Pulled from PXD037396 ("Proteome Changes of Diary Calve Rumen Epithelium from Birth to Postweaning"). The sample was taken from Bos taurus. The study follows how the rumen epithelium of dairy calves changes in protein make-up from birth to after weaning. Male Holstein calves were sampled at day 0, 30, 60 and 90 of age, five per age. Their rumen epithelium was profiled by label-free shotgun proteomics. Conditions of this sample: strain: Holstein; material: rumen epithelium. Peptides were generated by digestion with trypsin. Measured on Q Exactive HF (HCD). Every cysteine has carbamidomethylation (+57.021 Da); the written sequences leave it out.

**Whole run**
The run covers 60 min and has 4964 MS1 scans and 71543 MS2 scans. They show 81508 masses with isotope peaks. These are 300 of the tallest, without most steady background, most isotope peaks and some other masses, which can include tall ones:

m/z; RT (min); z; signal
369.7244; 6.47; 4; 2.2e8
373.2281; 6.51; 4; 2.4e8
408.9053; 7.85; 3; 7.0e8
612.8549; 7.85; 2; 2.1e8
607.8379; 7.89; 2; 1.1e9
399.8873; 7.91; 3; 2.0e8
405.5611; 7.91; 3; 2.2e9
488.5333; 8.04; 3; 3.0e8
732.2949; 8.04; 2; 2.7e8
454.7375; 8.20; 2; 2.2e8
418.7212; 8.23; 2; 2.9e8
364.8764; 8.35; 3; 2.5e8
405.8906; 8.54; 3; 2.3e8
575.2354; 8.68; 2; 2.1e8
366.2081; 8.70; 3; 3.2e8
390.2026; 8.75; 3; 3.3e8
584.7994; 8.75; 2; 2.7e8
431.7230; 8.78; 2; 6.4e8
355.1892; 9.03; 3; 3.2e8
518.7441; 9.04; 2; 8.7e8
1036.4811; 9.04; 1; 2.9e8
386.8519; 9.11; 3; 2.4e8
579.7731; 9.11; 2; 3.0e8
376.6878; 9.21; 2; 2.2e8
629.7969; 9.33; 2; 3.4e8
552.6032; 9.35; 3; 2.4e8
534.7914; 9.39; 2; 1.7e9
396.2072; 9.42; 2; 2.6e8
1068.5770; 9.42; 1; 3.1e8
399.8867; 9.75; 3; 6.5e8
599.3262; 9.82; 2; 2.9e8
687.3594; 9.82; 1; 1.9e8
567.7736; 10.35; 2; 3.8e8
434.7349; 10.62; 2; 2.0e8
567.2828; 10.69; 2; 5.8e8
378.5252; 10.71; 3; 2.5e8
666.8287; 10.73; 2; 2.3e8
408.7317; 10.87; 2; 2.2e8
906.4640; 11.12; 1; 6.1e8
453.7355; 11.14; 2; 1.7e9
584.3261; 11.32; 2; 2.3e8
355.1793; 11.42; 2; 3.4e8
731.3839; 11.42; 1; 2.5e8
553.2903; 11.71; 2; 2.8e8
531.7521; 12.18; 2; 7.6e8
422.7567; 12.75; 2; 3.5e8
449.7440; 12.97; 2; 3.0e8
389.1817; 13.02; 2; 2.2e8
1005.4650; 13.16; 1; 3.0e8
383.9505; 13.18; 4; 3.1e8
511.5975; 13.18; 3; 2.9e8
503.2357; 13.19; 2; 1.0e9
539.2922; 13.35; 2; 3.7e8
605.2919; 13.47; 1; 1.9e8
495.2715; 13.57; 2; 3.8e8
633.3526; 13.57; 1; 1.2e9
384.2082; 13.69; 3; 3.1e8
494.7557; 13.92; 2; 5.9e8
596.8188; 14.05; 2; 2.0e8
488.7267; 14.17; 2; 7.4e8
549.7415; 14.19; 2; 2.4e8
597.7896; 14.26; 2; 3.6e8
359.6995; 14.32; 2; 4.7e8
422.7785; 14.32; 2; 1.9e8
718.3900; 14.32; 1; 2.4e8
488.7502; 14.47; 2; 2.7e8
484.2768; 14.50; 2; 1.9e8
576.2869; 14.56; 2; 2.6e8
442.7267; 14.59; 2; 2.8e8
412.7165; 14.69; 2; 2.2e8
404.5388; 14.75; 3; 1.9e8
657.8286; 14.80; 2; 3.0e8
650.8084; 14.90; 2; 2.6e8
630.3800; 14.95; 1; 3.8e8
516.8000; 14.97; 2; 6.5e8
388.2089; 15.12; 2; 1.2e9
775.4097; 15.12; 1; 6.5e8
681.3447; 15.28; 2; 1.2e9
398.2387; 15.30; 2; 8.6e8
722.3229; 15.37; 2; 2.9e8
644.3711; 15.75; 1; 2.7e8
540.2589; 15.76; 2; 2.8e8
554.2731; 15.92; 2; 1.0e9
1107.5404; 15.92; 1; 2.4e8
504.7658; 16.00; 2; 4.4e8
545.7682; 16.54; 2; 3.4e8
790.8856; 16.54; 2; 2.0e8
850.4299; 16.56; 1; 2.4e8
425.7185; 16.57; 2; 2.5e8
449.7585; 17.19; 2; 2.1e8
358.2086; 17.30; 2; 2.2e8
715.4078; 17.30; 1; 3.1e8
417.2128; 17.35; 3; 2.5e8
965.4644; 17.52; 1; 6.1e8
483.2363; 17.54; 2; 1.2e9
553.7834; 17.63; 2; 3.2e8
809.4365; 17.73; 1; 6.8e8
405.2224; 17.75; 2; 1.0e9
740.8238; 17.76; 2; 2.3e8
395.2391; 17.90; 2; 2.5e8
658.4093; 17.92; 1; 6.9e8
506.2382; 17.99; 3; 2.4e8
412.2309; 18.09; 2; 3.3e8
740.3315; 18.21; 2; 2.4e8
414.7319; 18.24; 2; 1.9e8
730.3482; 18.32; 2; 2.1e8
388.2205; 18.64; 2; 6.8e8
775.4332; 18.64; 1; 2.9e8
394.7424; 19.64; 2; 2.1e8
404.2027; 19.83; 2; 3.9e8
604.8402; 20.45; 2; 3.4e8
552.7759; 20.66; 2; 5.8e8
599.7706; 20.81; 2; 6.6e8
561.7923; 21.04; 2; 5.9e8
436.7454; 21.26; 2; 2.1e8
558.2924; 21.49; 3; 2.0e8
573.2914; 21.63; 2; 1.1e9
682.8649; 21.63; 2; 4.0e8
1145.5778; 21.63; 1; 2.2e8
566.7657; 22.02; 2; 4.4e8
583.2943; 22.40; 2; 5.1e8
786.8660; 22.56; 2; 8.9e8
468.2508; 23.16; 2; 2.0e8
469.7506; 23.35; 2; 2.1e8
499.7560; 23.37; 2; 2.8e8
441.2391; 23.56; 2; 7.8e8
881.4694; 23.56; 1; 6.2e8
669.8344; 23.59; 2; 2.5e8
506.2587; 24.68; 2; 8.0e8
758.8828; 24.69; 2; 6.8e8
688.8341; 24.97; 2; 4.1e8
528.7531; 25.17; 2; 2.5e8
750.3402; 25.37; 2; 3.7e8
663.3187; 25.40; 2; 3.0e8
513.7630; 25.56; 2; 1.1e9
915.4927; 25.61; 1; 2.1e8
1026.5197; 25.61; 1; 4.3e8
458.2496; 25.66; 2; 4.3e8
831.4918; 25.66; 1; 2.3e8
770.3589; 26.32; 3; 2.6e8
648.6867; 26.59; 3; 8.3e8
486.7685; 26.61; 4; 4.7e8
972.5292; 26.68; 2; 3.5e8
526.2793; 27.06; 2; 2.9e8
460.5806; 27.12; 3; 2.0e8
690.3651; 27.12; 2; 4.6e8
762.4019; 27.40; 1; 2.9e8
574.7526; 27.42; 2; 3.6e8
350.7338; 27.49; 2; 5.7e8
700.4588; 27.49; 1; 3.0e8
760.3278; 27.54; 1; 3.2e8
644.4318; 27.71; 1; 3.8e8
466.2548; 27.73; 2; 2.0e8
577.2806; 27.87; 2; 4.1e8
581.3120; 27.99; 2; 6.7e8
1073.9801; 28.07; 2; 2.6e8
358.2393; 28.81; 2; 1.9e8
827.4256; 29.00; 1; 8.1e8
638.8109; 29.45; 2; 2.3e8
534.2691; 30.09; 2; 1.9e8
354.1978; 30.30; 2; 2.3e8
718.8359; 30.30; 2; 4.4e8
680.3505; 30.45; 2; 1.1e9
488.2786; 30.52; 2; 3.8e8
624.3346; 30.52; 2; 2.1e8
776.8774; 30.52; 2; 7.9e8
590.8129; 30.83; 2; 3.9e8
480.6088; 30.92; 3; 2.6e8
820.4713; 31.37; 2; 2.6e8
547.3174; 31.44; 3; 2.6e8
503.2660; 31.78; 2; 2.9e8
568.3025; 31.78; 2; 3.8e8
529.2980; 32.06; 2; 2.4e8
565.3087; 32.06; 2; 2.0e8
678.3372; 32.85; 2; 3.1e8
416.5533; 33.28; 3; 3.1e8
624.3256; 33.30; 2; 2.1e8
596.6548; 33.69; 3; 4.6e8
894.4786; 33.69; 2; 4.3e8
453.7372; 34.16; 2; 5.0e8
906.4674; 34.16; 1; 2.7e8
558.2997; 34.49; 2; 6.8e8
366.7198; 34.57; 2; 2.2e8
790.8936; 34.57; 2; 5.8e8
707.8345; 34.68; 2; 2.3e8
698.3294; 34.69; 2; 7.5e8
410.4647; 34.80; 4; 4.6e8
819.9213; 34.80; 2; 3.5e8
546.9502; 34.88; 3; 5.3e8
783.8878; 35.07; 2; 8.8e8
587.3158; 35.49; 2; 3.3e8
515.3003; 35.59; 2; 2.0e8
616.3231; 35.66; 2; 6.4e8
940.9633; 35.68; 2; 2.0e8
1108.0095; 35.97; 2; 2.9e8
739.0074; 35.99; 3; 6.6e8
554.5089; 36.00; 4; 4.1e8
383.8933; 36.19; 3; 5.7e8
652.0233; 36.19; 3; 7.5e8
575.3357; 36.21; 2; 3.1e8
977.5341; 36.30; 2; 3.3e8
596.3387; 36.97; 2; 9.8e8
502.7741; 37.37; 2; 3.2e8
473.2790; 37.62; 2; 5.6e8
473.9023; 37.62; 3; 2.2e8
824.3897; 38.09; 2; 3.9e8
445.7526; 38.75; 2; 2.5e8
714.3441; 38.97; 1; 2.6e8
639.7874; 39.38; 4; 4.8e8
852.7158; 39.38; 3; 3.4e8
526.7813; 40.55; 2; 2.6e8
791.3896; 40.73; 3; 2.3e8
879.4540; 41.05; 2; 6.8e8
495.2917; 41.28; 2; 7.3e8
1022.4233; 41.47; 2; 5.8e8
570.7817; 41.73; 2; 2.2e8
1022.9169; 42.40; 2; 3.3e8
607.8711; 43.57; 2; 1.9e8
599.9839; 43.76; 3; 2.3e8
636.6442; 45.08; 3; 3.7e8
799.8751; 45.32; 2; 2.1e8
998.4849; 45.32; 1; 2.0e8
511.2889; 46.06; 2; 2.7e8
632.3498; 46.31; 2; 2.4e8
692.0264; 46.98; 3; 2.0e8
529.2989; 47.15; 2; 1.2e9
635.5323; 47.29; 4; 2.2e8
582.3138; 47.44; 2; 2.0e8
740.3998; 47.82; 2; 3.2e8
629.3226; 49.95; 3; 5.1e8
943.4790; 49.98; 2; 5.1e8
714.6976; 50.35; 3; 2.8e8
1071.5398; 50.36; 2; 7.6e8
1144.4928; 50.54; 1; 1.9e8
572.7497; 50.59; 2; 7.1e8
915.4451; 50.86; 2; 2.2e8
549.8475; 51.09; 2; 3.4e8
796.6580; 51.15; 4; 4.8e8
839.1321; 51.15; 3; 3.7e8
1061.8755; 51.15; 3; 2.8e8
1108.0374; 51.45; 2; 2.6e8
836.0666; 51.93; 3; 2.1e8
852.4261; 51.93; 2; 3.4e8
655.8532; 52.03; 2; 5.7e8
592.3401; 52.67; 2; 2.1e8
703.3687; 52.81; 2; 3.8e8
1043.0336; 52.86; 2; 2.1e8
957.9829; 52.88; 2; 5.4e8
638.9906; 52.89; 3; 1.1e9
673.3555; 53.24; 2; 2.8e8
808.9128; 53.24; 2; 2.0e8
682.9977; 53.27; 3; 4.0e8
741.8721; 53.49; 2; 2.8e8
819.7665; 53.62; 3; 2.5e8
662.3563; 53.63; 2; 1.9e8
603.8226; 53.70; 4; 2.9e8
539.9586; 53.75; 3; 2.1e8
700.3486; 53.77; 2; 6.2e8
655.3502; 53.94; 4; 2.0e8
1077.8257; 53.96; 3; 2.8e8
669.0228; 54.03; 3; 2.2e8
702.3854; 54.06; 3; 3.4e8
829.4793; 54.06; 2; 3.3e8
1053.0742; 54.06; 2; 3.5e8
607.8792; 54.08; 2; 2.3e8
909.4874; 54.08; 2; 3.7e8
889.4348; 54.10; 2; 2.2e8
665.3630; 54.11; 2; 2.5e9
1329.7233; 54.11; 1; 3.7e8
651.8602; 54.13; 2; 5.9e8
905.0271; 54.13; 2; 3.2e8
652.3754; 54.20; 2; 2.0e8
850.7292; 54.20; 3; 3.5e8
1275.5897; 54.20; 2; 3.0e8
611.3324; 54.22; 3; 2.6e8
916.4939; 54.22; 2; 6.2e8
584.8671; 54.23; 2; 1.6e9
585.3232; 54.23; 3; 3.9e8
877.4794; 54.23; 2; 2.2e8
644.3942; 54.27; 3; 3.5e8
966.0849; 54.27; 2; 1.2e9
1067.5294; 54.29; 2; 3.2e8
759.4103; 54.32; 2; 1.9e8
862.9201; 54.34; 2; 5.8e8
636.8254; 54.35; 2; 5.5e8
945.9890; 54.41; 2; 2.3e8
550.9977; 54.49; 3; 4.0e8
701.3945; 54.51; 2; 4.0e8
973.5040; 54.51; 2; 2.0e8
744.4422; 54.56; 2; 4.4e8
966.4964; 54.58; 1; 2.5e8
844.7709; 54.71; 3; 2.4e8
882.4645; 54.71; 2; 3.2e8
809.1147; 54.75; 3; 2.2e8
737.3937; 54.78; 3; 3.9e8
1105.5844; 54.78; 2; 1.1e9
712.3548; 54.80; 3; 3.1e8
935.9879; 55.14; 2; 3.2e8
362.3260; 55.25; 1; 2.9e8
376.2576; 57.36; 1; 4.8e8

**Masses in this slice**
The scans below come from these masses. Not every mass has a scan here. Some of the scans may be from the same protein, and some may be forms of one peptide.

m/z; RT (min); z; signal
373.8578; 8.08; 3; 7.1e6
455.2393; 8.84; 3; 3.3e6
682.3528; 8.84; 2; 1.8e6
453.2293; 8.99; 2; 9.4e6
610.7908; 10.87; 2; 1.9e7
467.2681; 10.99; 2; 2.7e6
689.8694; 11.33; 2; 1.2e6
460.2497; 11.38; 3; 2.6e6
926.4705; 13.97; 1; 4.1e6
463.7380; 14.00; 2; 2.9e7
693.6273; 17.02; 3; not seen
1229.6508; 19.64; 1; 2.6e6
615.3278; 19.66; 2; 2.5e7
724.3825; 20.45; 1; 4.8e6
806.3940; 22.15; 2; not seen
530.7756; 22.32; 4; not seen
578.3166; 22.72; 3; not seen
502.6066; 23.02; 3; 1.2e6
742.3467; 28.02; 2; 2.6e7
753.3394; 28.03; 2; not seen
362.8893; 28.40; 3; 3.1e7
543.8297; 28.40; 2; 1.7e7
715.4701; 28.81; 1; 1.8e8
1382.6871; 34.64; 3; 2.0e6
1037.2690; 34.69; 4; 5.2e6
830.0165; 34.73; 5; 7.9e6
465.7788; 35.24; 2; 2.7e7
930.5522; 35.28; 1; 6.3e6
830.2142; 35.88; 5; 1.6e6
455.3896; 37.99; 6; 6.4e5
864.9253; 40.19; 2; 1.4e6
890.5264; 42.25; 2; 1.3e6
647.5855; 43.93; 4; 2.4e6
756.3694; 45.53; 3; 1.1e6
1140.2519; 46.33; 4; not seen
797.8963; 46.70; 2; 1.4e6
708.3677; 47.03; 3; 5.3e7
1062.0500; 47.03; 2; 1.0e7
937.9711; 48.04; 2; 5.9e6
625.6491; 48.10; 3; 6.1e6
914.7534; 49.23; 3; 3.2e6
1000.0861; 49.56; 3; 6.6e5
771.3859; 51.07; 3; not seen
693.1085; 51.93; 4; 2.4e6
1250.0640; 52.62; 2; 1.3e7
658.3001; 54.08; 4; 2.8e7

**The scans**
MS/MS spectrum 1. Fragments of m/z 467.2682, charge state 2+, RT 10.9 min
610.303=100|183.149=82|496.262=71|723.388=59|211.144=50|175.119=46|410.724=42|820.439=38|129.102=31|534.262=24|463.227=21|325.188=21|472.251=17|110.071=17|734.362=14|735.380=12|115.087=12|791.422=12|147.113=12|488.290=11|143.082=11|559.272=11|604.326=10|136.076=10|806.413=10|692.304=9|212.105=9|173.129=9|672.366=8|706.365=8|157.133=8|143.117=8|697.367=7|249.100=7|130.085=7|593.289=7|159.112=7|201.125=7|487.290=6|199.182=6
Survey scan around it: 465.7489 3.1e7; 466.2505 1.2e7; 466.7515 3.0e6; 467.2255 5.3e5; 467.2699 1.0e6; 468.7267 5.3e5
Sequence: IPINPSHR
Chance of being right: 0.99
Runners-up: none found
Protein: EGF-containing fibulin-like extracellular matrix protein 1 (EFEMP1, A0A3Q1MIU1)
Assignments:
ion	m/z
H immonium	110.071
y1	175.119
a2	183.149
b2	211.144
internal PIN	325.188
y7^2	410.724
y4	496.262
y5	610.303
y6-NH3	706.365
y6	723.388
y7	820.439

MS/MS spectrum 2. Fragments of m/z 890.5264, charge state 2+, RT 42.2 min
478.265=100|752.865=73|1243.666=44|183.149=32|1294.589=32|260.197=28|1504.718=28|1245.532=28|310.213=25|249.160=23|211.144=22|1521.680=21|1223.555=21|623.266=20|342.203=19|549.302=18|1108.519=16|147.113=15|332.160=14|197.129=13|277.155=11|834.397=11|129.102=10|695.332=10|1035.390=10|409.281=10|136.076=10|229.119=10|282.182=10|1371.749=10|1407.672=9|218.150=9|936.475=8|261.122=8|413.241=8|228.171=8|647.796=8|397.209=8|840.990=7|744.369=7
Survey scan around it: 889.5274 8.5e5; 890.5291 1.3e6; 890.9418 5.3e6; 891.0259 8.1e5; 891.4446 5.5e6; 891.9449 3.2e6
Sequence: VPIVKPQVASWELSVK
Chance of being right: 0.90
Runners-up: none found
Protein: Propionyl-CoA carboxylase alpha chain, mitochondrial (PCCA, A0A3Q1LYL5)
Assignments:
ion	m/z
y1-H2O	129.102
y1	147.113
b2	197.129
y2-H2O	228.171
b3	310.213
b4	409.281
y15^2	840.990
y11	1243.666

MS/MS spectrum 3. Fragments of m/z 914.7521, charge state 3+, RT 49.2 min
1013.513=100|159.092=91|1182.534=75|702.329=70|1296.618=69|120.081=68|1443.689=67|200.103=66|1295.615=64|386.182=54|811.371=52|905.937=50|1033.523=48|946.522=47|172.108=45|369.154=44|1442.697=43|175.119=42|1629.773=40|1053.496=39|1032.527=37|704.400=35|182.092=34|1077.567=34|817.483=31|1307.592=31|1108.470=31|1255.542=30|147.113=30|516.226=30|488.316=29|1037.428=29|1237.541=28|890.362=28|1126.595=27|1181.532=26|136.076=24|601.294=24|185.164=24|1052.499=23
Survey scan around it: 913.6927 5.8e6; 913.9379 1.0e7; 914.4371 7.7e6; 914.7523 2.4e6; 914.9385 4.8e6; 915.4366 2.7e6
Sequence: SRELDECFAQAN[Deamidated]DQMEITDSLIR
Chance of being right: 0.45
Runners-up: SRELDECFAQANDQMEITDSLIR selected as M+1 (confidence 0.35); SRELDECFAQ[Deamidated]ANDQMEITDSLIR (confidence 0.05); SRELDECFAQANDQ[Deamidated]MEITDSLIR (confidence 0.05)
Protein: Desmoplakin (DSP, E1BKT9)
Assignments under the best match:
ion	m/z
F immonium	120.081
y1	175.119
y4	488.316
b5	601.294
y6	704.400
y7	817.483
b7	890.362
y8	946.522
b8	1037.428
y9	1077.567
b9	1108.470
b11	1307.592

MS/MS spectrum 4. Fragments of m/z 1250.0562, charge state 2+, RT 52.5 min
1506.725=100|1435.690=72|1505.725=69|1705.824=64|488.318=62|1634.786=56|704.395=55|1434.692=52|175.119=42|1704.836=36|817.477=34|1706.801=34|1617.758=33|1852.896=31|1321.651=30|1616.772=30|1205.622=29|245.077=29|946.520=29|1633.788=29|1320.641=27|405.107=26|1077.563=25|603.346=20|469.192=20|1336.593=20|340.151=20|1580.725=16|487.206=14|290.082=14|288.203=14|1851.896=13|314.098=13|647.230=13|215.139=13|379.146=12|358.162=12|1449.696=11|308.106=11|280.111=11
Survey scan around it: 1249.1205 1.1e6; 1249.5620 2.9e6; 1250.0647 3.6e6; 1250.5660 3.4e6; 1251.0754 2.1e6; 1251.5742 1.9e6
Sequence: ELDECFAQANDQMEITDSLIR selected as M+1
Chance of being right: 0.80
Runners-up: none found
Protein: Desmoplakin (DSP, E1BKT9), if the peptide is right
Assignments:
ion	m/z
y1	175.119
a2	215.139
internal DE	245.077
internal CF-CO	280.111
y2	288.203
internal EC	290.082
internal CF	308.106
b3-H2O	340.151
b3	358.162
internal CFA	379.146
internal DEC	405.107
b4-H2O	469.192
b4	487.206
y4	488.318
y5	603.346
b5	647.230
y6	704.395
y7	817.477
y8	946.520
y9	1077.563
y10	1205.622
y11	1320.641
y11 13C	1321.651
y12	1434.692
y12 13C	1435.690
y13	1505.725
y13 13C	1506.725
y14-NH3	1616.772
y14	1633.788
y14 13C	1634.786
y15	1704.836
y16	1851.896
y16 13C	1852.896

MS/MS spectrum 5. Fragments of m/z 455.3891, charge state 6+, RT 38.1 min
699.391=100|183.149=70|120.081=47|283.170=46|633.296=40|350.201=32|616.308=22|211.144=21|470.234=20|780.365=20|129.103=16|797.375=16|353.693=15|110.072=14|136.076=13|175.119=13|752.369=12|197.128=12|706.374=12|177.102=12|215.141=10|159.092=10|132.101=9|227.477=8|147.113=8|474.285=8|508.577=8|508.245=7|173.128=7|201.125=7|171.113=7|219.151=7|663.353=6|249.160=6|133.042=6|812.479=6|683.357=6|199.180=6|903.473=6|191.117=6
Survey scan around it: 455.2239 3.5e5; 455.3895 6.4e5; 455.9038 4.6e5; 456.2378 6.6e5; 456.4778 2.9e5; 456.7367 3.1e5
Sequence: unidentified

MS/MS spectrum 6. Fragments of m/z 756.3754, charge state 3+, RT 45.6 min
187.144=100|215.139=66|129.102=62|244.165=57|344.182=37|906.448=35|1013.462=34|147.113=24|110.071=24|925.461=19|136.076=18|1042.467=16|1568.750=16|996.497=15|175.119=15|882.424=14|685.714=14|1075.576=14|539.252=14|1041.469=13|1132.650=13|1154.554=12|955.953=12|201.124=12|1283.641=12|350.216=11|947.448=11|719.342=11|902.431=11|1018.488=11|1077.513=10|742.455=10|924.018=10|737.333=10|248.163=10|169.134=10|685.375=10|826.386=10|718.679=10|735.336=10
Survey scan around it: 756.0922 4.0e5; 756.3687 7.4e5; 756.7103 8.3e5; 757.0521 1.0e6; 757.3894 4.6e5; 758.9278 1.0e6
Sequence: IKDFLQGSSCIAGIYNETTK with a sodium ion in place of a proton (+21.982 Da) (unlocalised)
Chance of being right: 0.40
Runners-up: none found
Protein: Desmoplakin (DSP, E1BKT9), if the peptide is right
Assignments:
ion	m/z
y1-H2O	129.102
Y immonium	136.076
y1	147.113
y2	248.163
y19^3	718.679
y16^2	882.424
y8	947.448
y17^2	955.953
y18^2	1013.462
y9	1018.488
y19^2	1077.513

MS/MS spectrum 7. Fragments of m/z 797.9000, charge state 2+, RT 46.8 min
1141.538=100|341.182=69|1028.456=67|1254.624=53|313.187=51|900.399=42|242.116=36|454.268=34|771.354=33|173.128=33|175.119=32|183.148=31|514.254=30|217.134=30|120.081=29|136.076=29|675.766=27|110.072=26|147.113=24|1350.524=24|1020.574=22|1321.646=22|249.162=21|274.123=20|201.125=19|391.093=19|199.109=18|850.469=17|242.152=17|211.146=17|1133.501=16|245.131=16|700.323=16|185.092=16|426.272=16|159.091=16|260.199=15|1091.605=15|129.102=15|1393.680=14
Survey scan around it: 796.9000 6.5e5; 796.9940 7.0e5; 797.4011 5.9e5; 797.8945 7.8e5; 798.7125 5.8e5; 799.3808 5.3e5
Sequence: PSGVILQEAADMHAR
Chance of being right: 0.99
Runners-up: none found
Protein: Desmoplakin (DSP, E1BKT9)
Assignments:
ion	m/z
H immonium	110.072
y1	175.119
b2	185.092
b3	242.116
internal LQ	242.152
a4	313.187
b4	341.182
a5	426.272
b5	454.268
y4	514.254
y6	700.323
y7	771.354
y8	900.399
y9	1028.456
y10	1141.538
y11	1254.624
y13-NH3	1393.680

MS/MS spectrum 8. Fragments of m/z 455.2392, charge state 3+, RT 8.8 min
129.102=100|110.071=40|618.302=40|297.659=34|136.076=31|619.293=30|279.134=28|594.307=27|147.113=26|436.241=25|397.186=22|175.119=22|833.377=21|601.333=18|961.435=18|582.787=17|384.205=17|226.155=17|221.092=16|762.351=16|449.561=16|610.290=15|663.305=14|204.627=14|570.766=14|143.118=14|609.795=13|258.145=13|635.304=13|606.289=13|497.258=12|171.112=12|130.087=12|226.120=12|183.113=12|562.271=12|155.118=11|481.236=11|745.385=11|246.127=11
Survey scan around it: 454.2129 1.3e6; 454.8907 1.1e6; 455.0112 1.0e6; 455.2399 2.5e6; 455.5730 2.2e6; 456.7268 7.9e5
Sequence: KAVEDRFDQQK
Chance of being right: 0.90
Runners-up: none found
Protein: Desmoplakin (DSP, E1BKT9)
Assignments:
ion	m/z
y1-H2O	129.102
y1-NH3	130.087
y1	147.113
b2-NH3	183.113
y2-NH3	258.145
prec-NH3^3	449.561
b8^2	481.236
y9^2	582.787
y10-NH3^2	609.795
y10^2	618.302

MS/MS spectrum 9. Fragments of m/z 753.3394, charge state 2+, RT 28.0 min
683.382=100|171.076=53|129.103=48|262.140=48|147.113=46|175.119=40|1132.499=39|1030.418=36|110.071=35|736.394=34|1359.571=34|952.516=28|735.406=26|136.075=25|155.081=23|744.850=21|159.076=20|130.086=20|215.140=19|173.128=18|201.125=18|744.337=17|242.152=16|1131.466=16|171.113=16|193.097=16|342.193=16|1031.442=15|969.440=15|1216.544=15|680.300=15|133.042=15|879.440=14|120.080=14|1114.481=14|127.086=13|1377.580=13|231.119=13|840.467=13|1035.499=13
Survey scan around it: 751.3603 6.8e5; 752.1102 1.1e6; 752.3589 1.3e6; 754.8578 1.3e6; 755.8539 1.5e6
Sequence: TGSQYDIQDTIDK + a sodium ion in place of a proton (+21.982 Da) (site open)
Chance of being right: 0.90
Runners-up: none found
Protein: Desmoplakin (DSP, E1BKT9)
Assignments:
ion	m/z
y1-H2O	129.103
y1-NH3	130.086
Y immonium	136.075
y1	147.113
b2	159.076
y2	262.140
prec-H2O^2	744.337
y8	969.440
b9	1030.418
y9-H2O	1114.481
b10	1131.466
y9	1132.499
b12	1359.571

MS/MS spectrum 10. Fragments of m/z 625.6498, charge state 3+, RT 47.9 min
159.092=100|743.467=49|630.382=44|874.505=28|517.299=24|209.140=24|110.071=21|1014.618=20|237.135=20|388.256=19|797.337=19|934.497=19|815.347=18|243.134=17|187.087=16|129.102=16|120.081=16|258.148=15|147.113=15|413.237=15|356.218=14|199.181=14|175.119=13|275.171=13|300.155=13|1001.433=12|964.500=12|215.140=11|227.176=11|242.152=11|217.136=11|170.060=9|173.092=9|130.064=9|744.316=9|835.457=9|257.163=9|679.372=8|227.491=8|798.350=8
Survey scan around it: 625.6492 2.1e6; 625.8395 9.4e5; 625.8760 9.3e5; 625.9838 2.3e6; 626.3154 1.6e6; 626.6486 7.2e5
Sequence: ENDKQEAWMLIELQK
Chance of being right: 0.99
Runners-up: none found
Protein: Desmoplakin (DSP, E1BKT9)
Assignments:
ion	m/z
y1-H2O	129.102
y1	147.113
W immonium	159.092
internal LI-CO	199.181
internal IE-CO	215.140
internal LI	227.176
internal LQ	242.152
internal IE	243.134
y2-H2O	257.163
y2-NH3	258.148
y2	275.171
internal LIE	356.218
y3	388.256
y4	517.299
y5	630.382
y6	743.467
b6	744.316
b7-H2O	797.337
b7	815.347
y7	874.505
b8	1001.433

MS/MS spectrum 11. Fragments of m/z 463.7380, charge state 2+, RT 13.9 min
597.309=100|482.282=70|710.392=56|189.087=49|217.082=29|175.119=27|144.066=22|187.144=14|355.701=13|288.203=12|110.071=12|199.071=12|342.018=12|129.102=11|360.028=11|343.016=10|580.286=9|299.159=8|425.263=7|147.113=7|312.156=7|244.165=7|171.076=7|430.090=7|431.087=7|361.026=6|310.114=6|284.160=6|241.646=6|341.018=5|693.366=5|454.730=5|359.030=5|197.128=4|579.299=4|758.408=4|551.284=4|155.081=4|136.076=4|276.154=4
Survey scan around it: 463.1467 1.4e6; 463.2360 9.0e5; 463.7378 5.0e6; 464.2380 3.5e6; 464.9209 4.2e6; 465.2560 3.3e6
Sequence: DTLDGHLR
Chance of being right: 0.99
Runners-up: none found
Protein: Desmoplakin (DSP, E1BKT9)
Assignments:
ion	m/z
H immonium	110.071
y1	175.119
a2	189.087
b2-H2O	199.071
b2	217.082
y4^2	241.646
y2	288.203
y5^2	299.159
internal DGH	310.114
b3-H2O	312.156
y6^2	355.701
y3	425.263
prec-H2O^2	454.730
y4	482.282
y5-H2O	579.299
y5-NH3	580.286
y5	597.309
y6-NH3	693.366
y6	710.392

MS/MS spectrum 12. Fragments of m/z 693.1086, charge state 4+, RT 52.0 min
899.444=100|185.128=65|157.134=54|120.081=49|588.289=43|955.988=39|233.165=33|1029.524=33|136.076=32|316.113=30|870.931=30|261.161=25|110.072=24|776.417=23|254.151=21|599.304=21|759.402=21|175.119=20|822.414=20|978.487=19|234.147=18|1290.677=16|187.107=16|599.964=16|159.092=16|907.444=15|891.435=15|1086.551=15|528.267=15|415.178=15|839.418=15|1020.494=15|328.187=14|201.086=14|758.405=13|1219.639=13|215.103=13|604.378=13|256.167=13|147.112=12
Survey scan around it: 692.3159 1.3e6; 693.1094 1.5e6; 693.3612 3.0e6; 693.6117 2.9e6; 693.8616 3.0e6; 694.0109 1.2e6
Sequence: LAAEDVIFIGPDTHAIQAMGDKIESK
Chance of being right: 0.99
Runners-up: none found
Protein: Propionyl-CoA carboxylase alpha chain, mitochondrial (PCCA, A0A3Q1LYL5)
Assignments:
ion	m/z
H immonium	110.072
F immonium	120.081
y1	147.112
a2	157.134
b2	185.128
internal DV-CO	187.107
internal AE	201.086
internal DV	215.103
internal IF-CO	233.165
y2	234.147
b3	256.167
internal IF	261.161
internal AED	316.113
internal DVI	328.187
b6	599.304
y17^3	599.964
y5	604.378
y7-H2O	758.405
y7-NH3	759.402
y7	776.417
y15^2	822.414
y16^2	870.931
y17^2	899.444
y8	907.444
y18^2	955.988
y9	978.487
y19^2	1029.524
y11	1219.639
y12	1290.677

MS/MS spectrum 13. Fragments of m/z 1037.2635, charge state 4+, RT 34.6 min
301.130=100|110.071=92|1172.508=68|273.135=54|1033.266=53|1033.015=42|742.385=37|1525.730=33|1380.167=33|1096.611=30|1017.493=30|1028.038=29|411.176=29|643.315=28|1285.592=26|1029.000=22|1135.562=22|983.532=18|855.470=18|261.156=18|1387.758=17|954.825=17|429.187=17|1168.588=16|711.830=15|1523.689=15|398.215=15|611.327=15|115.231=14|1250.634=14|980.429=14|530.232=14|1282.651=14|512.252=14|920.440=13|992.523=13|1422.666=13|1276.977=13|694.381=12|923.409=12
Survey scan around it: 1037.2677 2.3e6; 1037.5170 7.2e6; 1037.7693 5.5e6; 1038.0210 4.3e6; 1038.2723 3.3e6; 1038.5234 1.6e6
Sequence: HYQTLVIQLPGHPQHQTVTTTEITHLGTCQDVNHNK
Chance of being right: 0.90
Runners-up: none found
Protein: Desmoplakin (DSP, E1BKT9)
Assignments:
ion	m/z
H immonium	110.071
y2	261.156
a2	273.135
b2	301.130
y3	398.215
b3-H2O	411.176
b3	429.187
y4	512.252
b4	530.232
y5	611.327
b5	643.315
b12^2	694.381
y12^2	711.830
b6	742.385
b7	855.470
y24^3	920.440
b8	983.532
y27^3	1017.493
prec-NH3^4	1033.015
prec-NH3^4 13C	1033.266
b9	1096.611
y30^3	1135.562
y31^3	1168.588
y10	1172.508
y34^3	1282.651
y11	1285.592
y24^2	1380.167
b12	1387.758
y12	1422.666
y13	1523.689
y27^2	1525.730

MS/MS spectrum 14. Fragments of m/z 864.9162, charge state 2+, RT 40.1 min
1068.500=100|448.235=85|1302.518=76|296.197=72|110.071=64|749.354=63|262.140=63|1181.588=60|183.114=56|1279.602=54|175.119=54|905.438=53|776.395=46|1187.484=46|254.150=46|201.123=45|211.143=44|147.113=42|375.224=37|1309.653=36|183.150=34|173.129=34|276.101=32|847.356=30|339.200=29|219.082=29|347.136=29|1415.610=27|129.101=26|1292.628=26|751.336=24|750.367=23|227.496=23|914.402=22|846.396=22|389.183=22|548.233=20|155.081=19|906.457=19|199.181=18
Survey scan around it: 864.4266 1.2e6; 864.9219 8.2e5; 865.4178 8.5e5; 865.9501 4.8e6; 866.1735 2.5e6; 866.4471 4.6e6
Sequence: VTAM[Oxidation]QLYECQLIDK selected as M+1
Chance of being right: 0.85
Runners-up: none found
Protein: Desmoplakin (DSP, E1BKT9)
Assignments:
ion	m/z
y1-H2O	129.101
y1	147.113
a2	173.129
b2-H2O	183.114
b2	201.123
b3-H2O	254.150
y2	262.140
internal AM[Oxidation]Q	347.136
y3	375.224
internal M[Oxidation]QL	389.183
y6	776.395
y7	905.438
y8	1068.500
y9	1181.588
y10-NH3	1292.628
y10	1309.653

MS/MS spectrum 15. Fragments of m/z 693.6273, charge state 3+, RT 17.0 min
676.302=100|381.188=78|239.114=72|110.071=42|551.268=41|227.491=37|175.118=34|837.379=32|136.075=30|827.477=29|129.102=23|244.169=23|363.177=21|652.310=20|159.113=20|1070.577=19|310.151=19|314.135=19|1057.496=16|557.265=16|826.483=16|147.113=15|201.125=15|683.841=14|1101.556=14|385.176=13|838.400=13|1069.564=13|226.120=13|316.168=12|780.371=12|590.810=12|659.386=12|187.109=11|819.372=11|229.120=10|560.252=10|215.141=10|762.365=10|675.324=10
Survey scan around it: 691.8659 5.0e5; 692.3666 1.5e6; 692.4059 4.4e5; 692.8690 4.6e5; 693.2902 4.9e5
Sequence: CTVTDQNSDGYGQTGTMSR selected as M+1
Chance of being right: 0.85
Runners-up: none found
Protein: Desmoplakin (DSP, E1BKT9)
Assignments:
ion	m/z
Y immonium	136.075
y1	175.118
y4-NH3^2	239.114
y5	551.268
y6	652.310
y7-H2O	762.365
y7	780.371
y8-H2O	819.372
y8	837.379

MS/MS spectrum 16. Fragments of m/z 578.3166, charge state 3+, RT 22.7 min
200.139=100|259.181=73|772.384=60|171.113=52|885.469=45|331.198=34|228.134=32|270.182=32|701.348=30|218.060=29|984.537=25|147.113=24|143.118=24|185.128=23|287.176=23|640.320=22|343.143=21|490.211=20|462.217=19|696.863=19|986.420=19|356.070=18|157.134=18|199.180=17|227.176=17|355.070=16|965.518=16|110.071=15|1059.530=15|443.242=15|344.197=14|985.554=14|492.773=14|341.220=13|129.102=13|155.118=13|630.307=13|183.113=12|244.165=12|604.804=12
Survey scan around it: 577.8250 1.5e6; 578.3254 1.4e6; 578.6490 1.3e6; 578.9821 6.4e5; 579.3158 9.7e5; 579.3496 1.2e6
Sequence: NILLADQGSSHHITVK
Chance of being right: 0.90
Runners-up: none found
Protein: Desmoplakin (DSP, E1BKT9)
Assignments:
ion	m/z
H immonium	110.071
y1-H2O	129.102
y1	147.113
a2	200.139
b2	228.134
b3	341.220
y11^2	604.804
y12^2	640.320
y13^2	696.863
y9	965.518

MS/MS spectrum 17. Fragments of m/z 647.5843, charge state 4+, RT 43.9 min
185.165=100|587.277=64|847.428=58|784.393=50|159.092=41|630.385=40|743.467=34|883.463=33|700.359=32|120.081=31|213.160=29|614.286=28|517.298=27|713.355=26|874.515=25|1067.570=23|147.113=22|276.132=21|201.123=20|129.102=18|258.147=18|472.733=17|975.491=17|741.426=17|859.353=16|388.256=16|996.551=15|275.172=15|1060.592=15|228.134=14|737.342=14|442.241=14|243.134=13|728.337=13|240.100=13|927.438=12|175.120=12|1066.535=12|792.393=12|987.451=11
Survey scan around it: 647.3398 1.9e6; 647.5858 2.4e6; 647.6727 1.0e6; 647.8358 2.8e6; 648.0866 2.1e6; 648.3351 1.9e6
Compared with scan 10, the neutral mass is about 712.38 Da heavier. Shared peaks include scan 10's y1, y2, y3, y4, y5, y6 and y7.
Sequence: VIETNRENDKQEAWMLIELQK
Chance of being right: 0.90
Runners-up: none found
Protein: Desmoplakin (DSP, E1BKT9)
Assignments:
ion	m/z
y1-H2O	129.102
y1	147.113
W immonium	159.092
a2	185.165
b2	213.160
y2-NH3	258.147
y2	275.172
y3	388.256
y4	517.298
y5	630.385
y6	743.467
y19^3	792.393
y7	874.515
y8	1060.592
Further peaks fit a co-eluting peptide: QQQFNVQALVAVGDHASK, charge 3, m/z 647.34; its peaks: y4 442.241, y6 614.286, y7 713.355, y8 784.393, y9 883.463, y10 996.551

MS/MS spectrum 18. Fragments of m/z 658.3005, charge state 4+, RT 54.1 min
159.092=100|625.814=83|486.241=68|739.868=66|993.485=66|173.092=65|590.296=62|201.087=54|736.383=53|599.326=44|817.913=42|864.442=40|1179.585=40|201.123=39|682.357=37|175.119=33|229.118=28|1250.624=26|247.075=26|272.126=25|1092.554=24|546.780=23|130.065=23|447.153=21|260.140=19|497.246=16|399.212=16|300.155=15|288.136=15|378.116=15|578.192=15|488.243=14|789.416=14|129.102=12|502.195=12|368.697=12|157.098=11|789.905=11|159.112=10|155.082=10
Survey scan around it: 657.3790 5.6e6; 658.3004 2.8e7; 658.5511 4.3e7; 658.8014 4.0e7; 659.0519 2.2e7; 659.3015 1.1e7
Sequence: AEMDMMTWGVDLASVEQHISSHR
Chance of being right: 0.99
Runners-up: none found
Protein: Desmoplakin (DSP, E1BKT9)
Assignments:
ion	m/z
internal GV-CO	129.102
internal GV	157.098
W immonium	159.092
a2	173.092
y1	175.119
b2	201.087
internal IS	201.123
internal DL	229.118
internal MD	247.075
internal TW-CO	260.140
internal GVD	272.126
internal TW	288.136
internal DLA	300.155
y6^2	368.697
internal MDM	378.116
y3	399.212
b4	447.153
y4	486.241
y8-H2O^2	488.243
y8^2	497.246
y9^2	546.780
b5	578.192
y10^2	590.296
y5	599.326
y11^2	625.814
y12^2	682.357
y6	736.383
y13^2	739.868
y15^2	817.913
y7	864.442
y8	993.485
y9	1092.554
y10	1179.585
y11	1250.624

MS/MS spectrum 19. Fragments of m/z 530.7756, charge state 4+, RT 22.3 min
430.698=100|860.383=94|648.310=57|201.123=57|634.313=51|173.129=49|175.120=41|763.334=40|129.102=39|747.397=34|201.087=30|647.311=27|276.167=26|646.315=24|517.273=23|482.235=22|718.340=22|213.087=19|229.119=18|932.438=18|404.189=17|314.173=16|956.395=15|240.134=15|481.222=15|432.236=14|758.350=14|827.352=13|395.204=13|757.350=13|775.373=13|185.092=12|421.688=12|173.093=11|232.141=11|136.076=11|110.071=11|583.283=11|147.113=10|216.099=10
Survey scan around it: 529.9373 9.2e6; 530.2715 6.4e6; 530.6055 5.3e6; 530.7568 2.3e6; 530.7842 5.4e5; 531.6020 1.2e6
Sequence: TTIHQLTLQKEEDTSGYR
Chance of being right: 0.90
Runners-up: none found
Protein: Desmoplakin (DSP, E1BKT9)
Assignments:
ion	m/z
H immonium	110.071
Y immonium	136.076
y1	175.120
b2-H2O	185.092
y3	395.204
y4	482.235
y5	583.283
y7	827.352
y8	956.395

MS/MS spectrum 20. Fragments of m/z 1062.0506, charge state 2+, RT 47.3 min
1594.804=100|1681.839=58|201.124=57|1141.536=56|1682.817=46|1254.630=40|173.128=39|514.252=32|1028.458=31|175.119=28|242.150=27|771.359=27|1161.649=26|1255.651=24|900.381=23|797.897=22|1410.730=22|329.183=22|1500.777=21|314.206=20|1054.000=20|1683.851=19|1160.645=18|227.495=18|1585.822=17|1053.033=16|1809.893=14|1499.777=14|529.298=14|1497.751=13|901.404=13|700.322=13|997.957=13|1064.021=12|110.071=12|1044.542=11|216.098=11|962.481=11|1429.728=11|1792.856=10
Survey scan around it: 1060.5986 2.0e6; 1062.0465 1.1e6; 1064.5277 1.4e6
Against scan 7, the neutral mass is about 528.30 Da heavier. Recurring here: that scan's y1, y4, y6, y7, y9, y10 and y11.
Sequence: TVIQSPSGVILQEAADMHAR
Chance of being right: 0.99
Runners-up: none found
Protein: Desmoplakin (DSP, E1BKT9)
Assignments:
ion	m/z
H immonium	110.071
a2	173.128
y1	175.119
b2	201.124
internal QS	216.098
internal IQ	242.150
b3	314.206
internal IQS	329.183
y4	514.252
b5	529.298
y6	700.322
y7	771.359
y15^2	797.897
y9	1028.458
prec-H2O^2	1053.033
y10	1141.536
y11	1254.630
y13	1410.730
y14	1497.751
y15	1594.804
y16	1681.839
y17-NH3	1792.856
y17	1809.893

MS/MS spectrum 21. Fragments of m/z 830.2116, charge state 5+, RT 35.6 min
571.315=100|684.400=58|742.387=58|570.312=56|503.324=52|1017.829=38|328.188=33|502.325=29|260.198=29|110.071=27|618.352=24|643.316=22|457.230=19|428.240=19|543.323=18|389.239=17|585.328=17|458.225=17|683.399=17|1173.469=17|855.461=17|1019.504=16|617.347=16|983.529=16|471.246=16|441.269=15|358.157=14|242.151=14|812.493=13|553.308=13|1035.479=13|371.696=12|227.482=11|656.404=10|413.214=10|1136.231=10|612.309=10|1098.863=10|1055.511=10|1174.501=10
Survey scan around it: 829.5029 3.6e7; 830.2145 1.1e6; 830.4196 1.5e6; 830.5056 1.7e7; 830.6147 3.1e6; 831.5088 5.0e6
Sequence: HYQTLVIQLPGHPQHQTVTTTEITHLGTCQDVNHN[Deamidated]K
Chance of being right: 0.25
Runners-up: HYQTLVIQLPGHPQHQTVTTTEITHLGTCQDVN[Deamidated]HNK (confidence 0.25)
The fragments leave the site open.
Protein: Desmoplakin (DSP, E1BKT9), if the peptide is right
Assignments under the best match:
ion	m/z
H immonium	110.071
b6^2	371.696
b7^2	428.240
y5	612.309
b5	643.316
b6	742.387
b7	855.461
b8	983.529
y18^2	1035.479
y28^3	1055.511

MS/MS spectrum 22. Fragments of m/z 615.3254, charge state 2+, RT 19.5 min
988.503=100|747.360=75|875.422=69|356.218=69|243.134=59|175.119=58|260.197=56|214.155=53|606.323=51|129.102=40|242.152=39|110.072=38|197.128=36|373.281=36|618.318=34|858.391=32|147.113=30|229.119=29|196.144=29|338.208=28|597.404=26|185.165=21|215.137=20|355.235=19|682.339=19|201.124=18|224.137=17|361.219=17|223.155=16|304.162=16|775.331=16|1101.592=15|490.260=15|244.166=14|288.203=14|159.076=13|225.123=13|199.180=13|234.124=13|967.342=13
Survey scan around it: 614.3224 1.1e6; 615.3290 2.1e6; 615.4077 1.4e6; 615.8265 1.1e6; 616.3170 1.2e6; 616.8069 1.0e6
Sequence: QLLQEQESVR
Chance of being right: 0.99
Runners-up: none found
Protein: Desmoplakin (DSP, E1BKT9)
Assignments:
ion	m/z
y1	175.119
a2	214.155
b2-H2O	224.137
b2-NH3	225.123
b2	242.152
b3-NH3	338.208
b3	355.235
y3	361.219
y4	490.260
prec-H2O^2	606.323
y5	618.318
y6	747.360
y7-NH3	858.391
y7	875.422
y8	988.503
y9	1101.592

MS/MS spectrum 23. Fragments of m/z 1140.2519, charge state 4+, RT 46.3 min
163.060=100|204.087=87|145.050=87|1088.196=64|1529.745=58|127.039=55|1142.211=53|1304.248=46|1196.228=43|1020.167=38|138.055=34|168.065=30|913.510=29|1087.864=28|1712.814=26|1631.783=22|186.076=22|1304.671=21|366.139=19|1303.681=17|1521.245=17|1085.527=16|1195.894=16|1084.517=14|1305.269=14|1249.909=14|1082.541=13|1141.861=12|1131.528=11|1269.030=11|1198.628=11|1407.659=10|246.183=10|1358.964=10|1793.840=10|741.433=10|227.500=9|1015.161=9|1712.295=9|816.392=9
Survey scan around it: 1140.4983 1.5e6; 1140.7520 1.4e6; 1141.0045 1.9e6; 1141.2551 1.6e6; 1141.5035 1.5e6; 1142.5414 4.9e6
Sequence: unassigned

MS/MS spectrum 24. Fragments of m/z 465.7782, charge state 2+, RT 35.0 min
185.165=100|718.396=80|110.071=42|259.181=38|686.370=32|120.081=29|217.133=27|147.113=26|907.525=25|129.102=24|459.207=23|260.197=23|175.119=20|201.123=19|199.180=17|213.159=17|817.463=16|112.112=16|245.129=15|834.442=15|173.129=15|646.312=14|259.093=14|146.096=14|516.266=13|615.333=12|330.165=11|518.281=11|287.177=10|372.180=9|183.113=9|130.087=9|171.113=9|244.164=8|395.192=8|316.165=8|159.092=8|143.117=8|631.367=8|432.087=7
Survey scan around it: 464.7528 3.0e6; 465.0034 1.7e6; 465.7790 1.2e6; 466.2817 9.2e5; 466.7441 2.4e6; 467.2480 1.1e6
Sequence: LVSLEELK
Chance of being right: 0.99
Runners-up: none found
Protein: Desmoplakin (DSP, E1BKT9)
Assignments:
ion	m/z
y1-H2O	129.102
y1-NH3	130.087
y1	147.113
a2	185.165
b2	213.159
y2	260.197
internal SLE	330.165
internal SLEE	459.207
y4	518.281
y5	631.367
y6	718.396
y7	817.463

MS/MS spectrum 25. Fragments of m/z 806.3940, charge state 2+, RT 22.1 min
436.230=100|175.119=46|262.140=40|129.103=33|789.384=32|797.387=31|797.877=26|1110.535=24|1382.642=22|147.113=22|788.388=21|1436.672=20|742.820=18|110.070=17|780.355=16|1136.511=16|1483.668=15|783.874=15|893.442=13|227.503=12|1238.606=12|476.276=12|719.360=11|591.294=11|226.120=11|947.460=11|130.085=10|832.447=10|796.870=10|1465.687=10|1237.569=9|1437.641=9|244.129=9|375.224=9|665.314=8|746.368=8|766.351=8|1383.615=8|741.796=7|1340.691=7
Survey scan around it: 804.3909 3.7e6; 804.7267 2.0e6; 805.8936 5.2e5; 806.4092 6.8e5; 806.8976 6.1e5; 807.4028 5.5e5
Against scan 9, this peptide measures about 106.11 Da heavier. Recurring here: that scan's y1 and y2. Shifted by that mass: scan 9's b9 to 1136.511 (b10 here), b10 to 1237.569 (b11 here), b12 to 1465.687 (b13 here), y9 to 1238.606 (y10 here).
Sequence: KTGSQYDIQDTIDK
Chance of being right: 0.99
Runners-up: none found
Protein: Desmoplakin (DSP, E1BKT9)
Assignments:
ion	m/z
y1-H2O	129.103
y1-NH3	130.085
y1	147.113
y2-H2O	244.129
y2	262.140
y3	375.224
y4	476.276
y5	591.294
b6	665.314
y6	719.360
b7	780.355
prec-H2O^2	797.387
prec-NH3^2	797.877
y7	832.447
b8	893.442
y8	947.460
y9	1110.535
b10	1136.511
b11	1237.569
y10	1238.606
y12	1382.642
b13	1465.687
y13	1483.668

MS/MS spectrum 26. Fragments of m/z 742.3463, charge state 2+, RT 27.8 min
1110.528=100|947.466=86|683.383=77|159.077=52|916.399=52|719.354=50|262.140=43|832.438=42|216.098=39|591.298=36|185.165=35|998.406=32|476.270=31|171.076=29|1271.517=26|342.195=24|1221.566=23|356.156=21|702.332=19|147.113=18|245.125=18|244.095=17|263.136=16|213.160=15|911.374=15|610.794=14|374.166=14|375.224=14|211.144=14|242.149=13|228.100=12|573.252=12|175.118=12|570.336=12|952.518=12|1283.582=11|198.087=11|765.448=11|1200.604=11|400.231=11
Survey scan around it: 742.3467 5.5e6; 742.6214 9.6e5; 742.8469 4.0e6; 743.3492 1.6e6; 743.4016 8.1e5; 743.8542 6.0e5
Relative to scan 9, the neutral mass is about 21.99 Da lighter. Shared peaks include that scan's b2, y1 and y2. Shifted by that mass: that scan's y8 to 947.466, y9 to 1110.528.
Sequence: TGSQYDIQDTIDK
Chance of being right: 0.99
Runners-up: none found
Protein: Desmoplakin (DSP, E1BKT9)
Assignments:
ion	m/z
y1	147.113
b2	159.077
internal SQ-H2O	198.087
internal SQ	216.098
b3-H2O	228.100
internal IQ	242.149
y2	262.140
b4-H2O	356.156
b4	374.166
y3	375.224
y4	476.270
y5	591.298
y10-H2O^2	610.794
y6-NH3	702.332
y6	719.354
y7	832.438
y8	947.466
y9	1110.528
y10-NH3	1221.566

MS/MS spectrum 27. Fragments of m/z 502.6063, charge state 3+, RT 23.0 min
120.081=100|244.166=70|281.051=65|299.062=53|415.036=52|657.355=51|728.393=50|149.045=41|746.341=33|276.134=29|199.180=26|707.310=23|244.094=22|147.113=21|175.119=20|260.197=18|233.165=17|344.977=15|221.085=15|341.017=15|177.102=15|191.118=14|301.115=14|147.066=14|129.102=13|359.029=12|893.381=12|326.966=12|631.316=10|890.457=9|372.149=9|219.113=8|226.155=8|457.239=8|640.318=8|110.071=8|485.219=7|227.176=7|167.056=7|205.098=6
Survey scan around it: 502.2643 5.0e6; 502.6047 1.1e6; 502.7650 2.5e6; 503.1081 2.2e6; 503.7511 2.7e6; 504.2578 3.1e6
Sequence: none found

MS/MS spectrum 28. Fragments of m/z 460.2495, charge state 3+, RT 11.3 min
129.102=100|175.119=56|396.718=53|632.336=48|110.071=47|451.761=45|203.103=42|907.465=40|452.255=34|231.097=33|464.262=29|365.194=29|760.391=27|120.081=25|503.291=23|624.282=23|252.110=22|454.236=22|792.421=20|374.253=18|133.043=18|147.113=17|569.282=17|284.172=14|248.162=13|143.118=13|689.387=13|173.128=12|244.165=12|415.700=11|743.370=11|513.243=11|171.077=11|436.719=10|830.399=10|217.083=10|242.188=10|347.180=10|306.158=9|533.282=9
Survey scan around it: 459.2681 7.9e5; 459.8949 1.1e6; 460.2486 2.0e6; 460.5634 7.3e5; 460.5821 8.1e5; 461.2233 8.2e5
Sequence: LKTEFQEEAKR
Chance of being right: 0.99
Runners-up: none found
Protein: Desmoplakin (DSP, E1BKT9)
Assignments:
ion	m/z
F immonium	120.081
y1	175.119
b2	242.188
y3	374.253
y7^2	454.236
y4	503.291
y9^2	569.282
y5	632.336
y6-NH3	743.370
y6	760.391
y7	907.465

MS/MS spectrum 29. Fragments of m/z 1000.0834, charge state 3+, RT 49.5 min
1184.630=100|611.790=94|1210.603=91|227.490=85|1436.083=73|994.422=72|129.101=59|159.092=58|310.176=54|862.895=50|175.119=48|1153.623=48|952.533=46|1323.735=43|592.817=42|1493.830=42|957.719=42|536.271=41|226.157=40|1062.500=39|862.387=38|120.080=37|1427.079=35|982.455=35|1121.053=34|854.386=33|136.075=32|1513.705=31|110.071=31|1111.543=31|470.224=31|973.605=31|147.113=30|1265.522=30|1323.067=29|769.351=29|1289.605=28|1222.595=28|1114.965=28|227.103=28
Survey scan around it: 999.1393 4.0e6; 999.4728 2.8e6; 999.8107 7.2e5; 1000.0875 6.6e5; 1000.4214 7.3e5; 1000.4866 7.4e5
Sequence: KPEDWDEEMDGEWEPPVIQNPEYK with a calcium ion in place of two protons (+37.947 Da); the site is not settled
Chance of being right: 0.40
Runners-up: none found
Protein: Calreticulin (CALR, P52193), if the peptide is right
Assignments:
ion	m/z
y1-H2O	129.101
Y immonium	136.075
y1	147.113
W immonium	159.092
b2	226.157
b4-NH3^2	227.103
y2	310.176
b4	470.224
y4	536.271
y10^2	592.817
y12^2	769.351
y14^2	862.387
y14^2 13C	862.895
y10	1184.630

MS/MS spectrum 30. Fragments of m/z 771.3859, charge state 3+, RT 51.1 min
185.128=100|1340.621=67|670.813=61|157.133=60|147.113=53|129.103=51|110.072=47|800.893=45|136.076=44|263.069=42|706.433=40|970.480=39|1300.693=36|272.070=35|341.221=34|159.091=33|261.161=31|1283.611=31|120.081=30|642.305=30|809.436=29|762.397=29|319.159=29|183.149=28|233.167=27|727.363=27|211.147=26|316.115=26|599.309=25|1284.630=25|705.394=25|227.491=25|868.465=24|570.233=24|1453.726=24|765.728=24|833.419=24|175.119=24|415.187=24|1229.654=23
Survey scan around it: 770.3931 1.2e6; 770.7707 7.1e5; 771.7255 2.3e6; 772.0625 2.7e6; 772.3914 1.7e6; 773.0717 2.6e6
Compared with scan 12, the neutral mass is about 457.27 Da lighter. Recurring here: scan 12's b2, b6 and y1. Moved by the same mass, divided by the ion's charge: that scan's y12 to 833.419 (y8 here), y16^2 to 642.305 (y12^2 here), y17^2 to 670.813 (y13^2 here), y18^2 to 727.363 (y14^2 here), y19^2 to 800.893 (y15^2 here).
Sequence: LAAEDVIFIGPDTHAIQAMGDK
Chance of being right: 0.90
Runners-up: none found
Protein: Propionyl-CoA carboxylase alpha chain, mitochondrial (PCCA, A0A3Q1LYL5)
Assignments:
ion	m/z
H immonium	110.072
F immonium	120.081
y1-H2O	129.103
y1	147.113
a2	157.133
b2	185.128
internal IF-CO	233.167
internal IF	261.161
internal AED	316.115
y3	319.159
b6	599.309
y12^2	642.305
y13^2	670.813
y14^2	727.363
prec-NH3^3	765.728
y15^2	800.893
y8	833.419
y9	970.480
y12	1283.611
y13	1340.621
y14	1453.726

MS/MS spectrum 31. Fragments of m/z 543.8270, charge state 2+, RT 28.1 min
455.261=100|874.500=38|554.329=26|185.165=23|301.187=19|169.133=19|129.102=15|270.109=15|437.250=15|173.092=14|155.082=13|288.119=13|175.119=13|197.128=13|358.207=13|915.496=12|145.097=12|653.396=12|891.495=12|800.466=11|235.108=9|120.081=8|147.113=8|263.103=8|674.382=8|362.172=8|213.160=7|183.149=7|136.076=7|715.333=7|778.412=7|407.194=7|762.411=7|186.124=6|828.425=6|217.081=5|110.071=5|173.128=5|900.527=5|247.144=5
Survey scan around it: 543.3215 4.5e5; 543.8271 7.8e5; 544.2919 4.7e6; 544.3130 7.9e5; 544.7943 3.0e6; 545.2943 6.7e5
Compared with scan 24, this peptide measures about 156.10 Da heavier. The peaks in common include scan 24's b2. Shifted by that mass: scan 24's y4 to 674.382 (y5 here), y6 to 874.500 (y7 here).
Sequence: LVSLEELKR
Chance of being right: 0.90
Runners-up: none found
Protein: Desmoplakin (DSP, E1BKT9)
Assignments:
ion	m/z
y1	175.119
a2	185.165
b2	213.160
y5	674.382
y7	874.500
Further peaks fit a co-eluting peptide: ATDFVVPGPGK, charge 2, m/z 544.29; its peaks: y1 147.113, b2 173.092, b3 288.119, y3 301.187, y4 358.207, y5 455.261, y6 554.329, y7 653.396, y8 800.466, y9 915.496

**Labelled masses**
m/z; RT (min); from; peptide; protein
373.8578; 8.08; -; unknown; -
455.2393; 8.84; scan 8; KAVEDRFDQQK; DSP
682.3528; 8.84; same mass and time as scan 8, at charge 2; KAVEDRFDQQK; DSP
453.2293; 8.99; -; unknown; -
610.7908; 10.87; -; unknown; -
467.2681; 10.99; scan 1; IPINPSHR; EFEMP1
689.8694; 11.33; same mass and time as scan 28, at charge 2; LKTEFQEEAKR; DSP
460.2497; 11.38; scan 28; LKTEFQEEAKR; DSP
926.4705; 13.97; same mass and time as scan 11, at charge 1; DTLDGHLR; DSP
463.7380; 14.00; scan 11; DTLDGHLR; DSP
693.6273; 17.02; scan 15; CTVTDQNSDGYGQTGTMSR selected as M+1; DSP
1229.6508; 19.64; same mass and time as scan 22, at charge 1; QLLQEQESVR; DSP
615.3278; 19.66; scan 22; QLLQEQESVR; DSP
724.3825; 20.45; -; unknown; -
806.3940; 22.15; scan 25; KTGSQYDIQDTIDK; DSP
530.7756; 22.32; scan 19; TTIHQLTLQKEEDTSGYR; DSP
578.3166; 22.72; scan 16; NILLADQGSSHHITVK; DSP
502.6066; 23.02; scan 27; unknown; -
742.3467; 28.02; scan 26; TGSQYDIQDTIDK; DSP
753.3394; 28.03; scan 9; TGSQYDIQDTIDK with a sodium ion in place of a proton (+21.982 Da) (unlocalised); DSP
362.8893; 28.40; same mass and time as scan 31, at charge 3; LVSLEELKR; DSP
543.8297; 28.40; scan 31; LVSLEELKR; DSP
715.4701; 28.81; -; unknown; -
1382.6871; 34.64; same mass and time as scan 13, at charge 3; HYQTLVIQLPGHPQHQTVTTTEITHLGTCQDVNHNK; DSP
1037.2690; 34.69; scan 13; HYQTLVIQLPGHPQHQTVTTTEITHLGTCQDVNHNK; DSP
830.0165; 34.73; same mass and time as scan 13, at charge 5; HYQTLVIQLPGHPQHQTVTTTEITHLGTCQDVNHNK; DSP
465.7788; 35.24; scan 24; LVSLEELK; DSP
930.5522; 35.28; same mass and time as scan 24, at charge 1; LVSLEELK; DSP
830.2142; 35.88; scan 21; HYQTLVIQLPGHPQHQTVTTTEITHLGTCQDVNHN[Deamidated]K (only a guess); DSP, if the peptide is right
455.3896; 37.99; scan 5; unknown; -
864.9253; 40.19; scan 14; VTAM[Oxidation]QLYECQLIDK selected as M+1; DSP
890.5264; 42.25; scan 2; VPIVKPQVASWELSVK; PCCA
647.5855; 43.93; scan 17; VIETNRENDKQEAWMLIELQK; DSP
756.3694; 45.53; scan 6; IKDFLQGSSCIAGIYNETTK and a sodium ion in place of a proton (+21.982 Da), position not fixed by the fragments (only a guess); DSP, if the peptide is right
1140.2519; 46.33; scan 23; unknown; -
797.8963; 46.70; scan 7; PSGVILQEAADMHAR; DSP
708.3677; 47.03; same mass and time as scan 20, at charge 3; TVIQSPSGVILQEAADMHAR; DSP
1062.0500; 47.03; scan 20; TVIQSPSGVILQEAADMHAR; DSP
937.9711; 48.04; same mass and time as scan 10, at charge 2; ENDKQEAWMLIELQK; DSP
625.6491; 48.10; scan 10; ENDKQEAWMLIELQK; DSP
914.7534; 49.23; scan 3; SRELDECFAQAN[Deamidated]DQMEITDSLIR (modification uncertain); DSP
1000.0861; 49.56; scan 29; KPEDWDEEMDGEWEPPVIQNPEYK with a calcium ion in place of two protons (+37.947 Da) (unlocalised) (only a guess); CALR, if the peptide is right
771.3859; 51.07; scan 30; LAAEDVIFIGPDTHAIQAMGDK; PCCA
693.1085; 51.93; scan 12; LAAEDVIFIGPDTHAIQAMGDKIESK; PCCA
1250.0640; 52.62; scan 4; ELDECFAQANDQMEITDSLIR selected as M+1 (uncertain); DSP, if the peptide is right
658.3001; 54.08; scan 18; AEMDMMTWGVDLASVEQHISSHR; DSP

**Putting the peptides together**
- Scans 2, 12 and 30: 3 peptides of Propionyl-CoA carboxylase alpha chain, mitochondrial (PCCA, A0A3Q1LYL5). These scans cover residues 156-181 and 551-566 of its 750 residues.
- Scans 3, 7, 8, 9, 10, 11, 13, 14, 15, 16, 17, 18, 19, 20, 22, 24, 25, 26, 28 and 31: 19 peptides of Desmoplakin (DSP, E1BKT9). These scans cover residues 56-74, 114-136, 210-232, 628-684, 700-715, 993-1012, 1086-1094, 1136-1146, 1340-1350, 1385-1402, 1648-1655, 1677-1686, 1985-1998 and 2533-2546 of its 2889 residues. Scans 4, 6 and 21 may belong here too.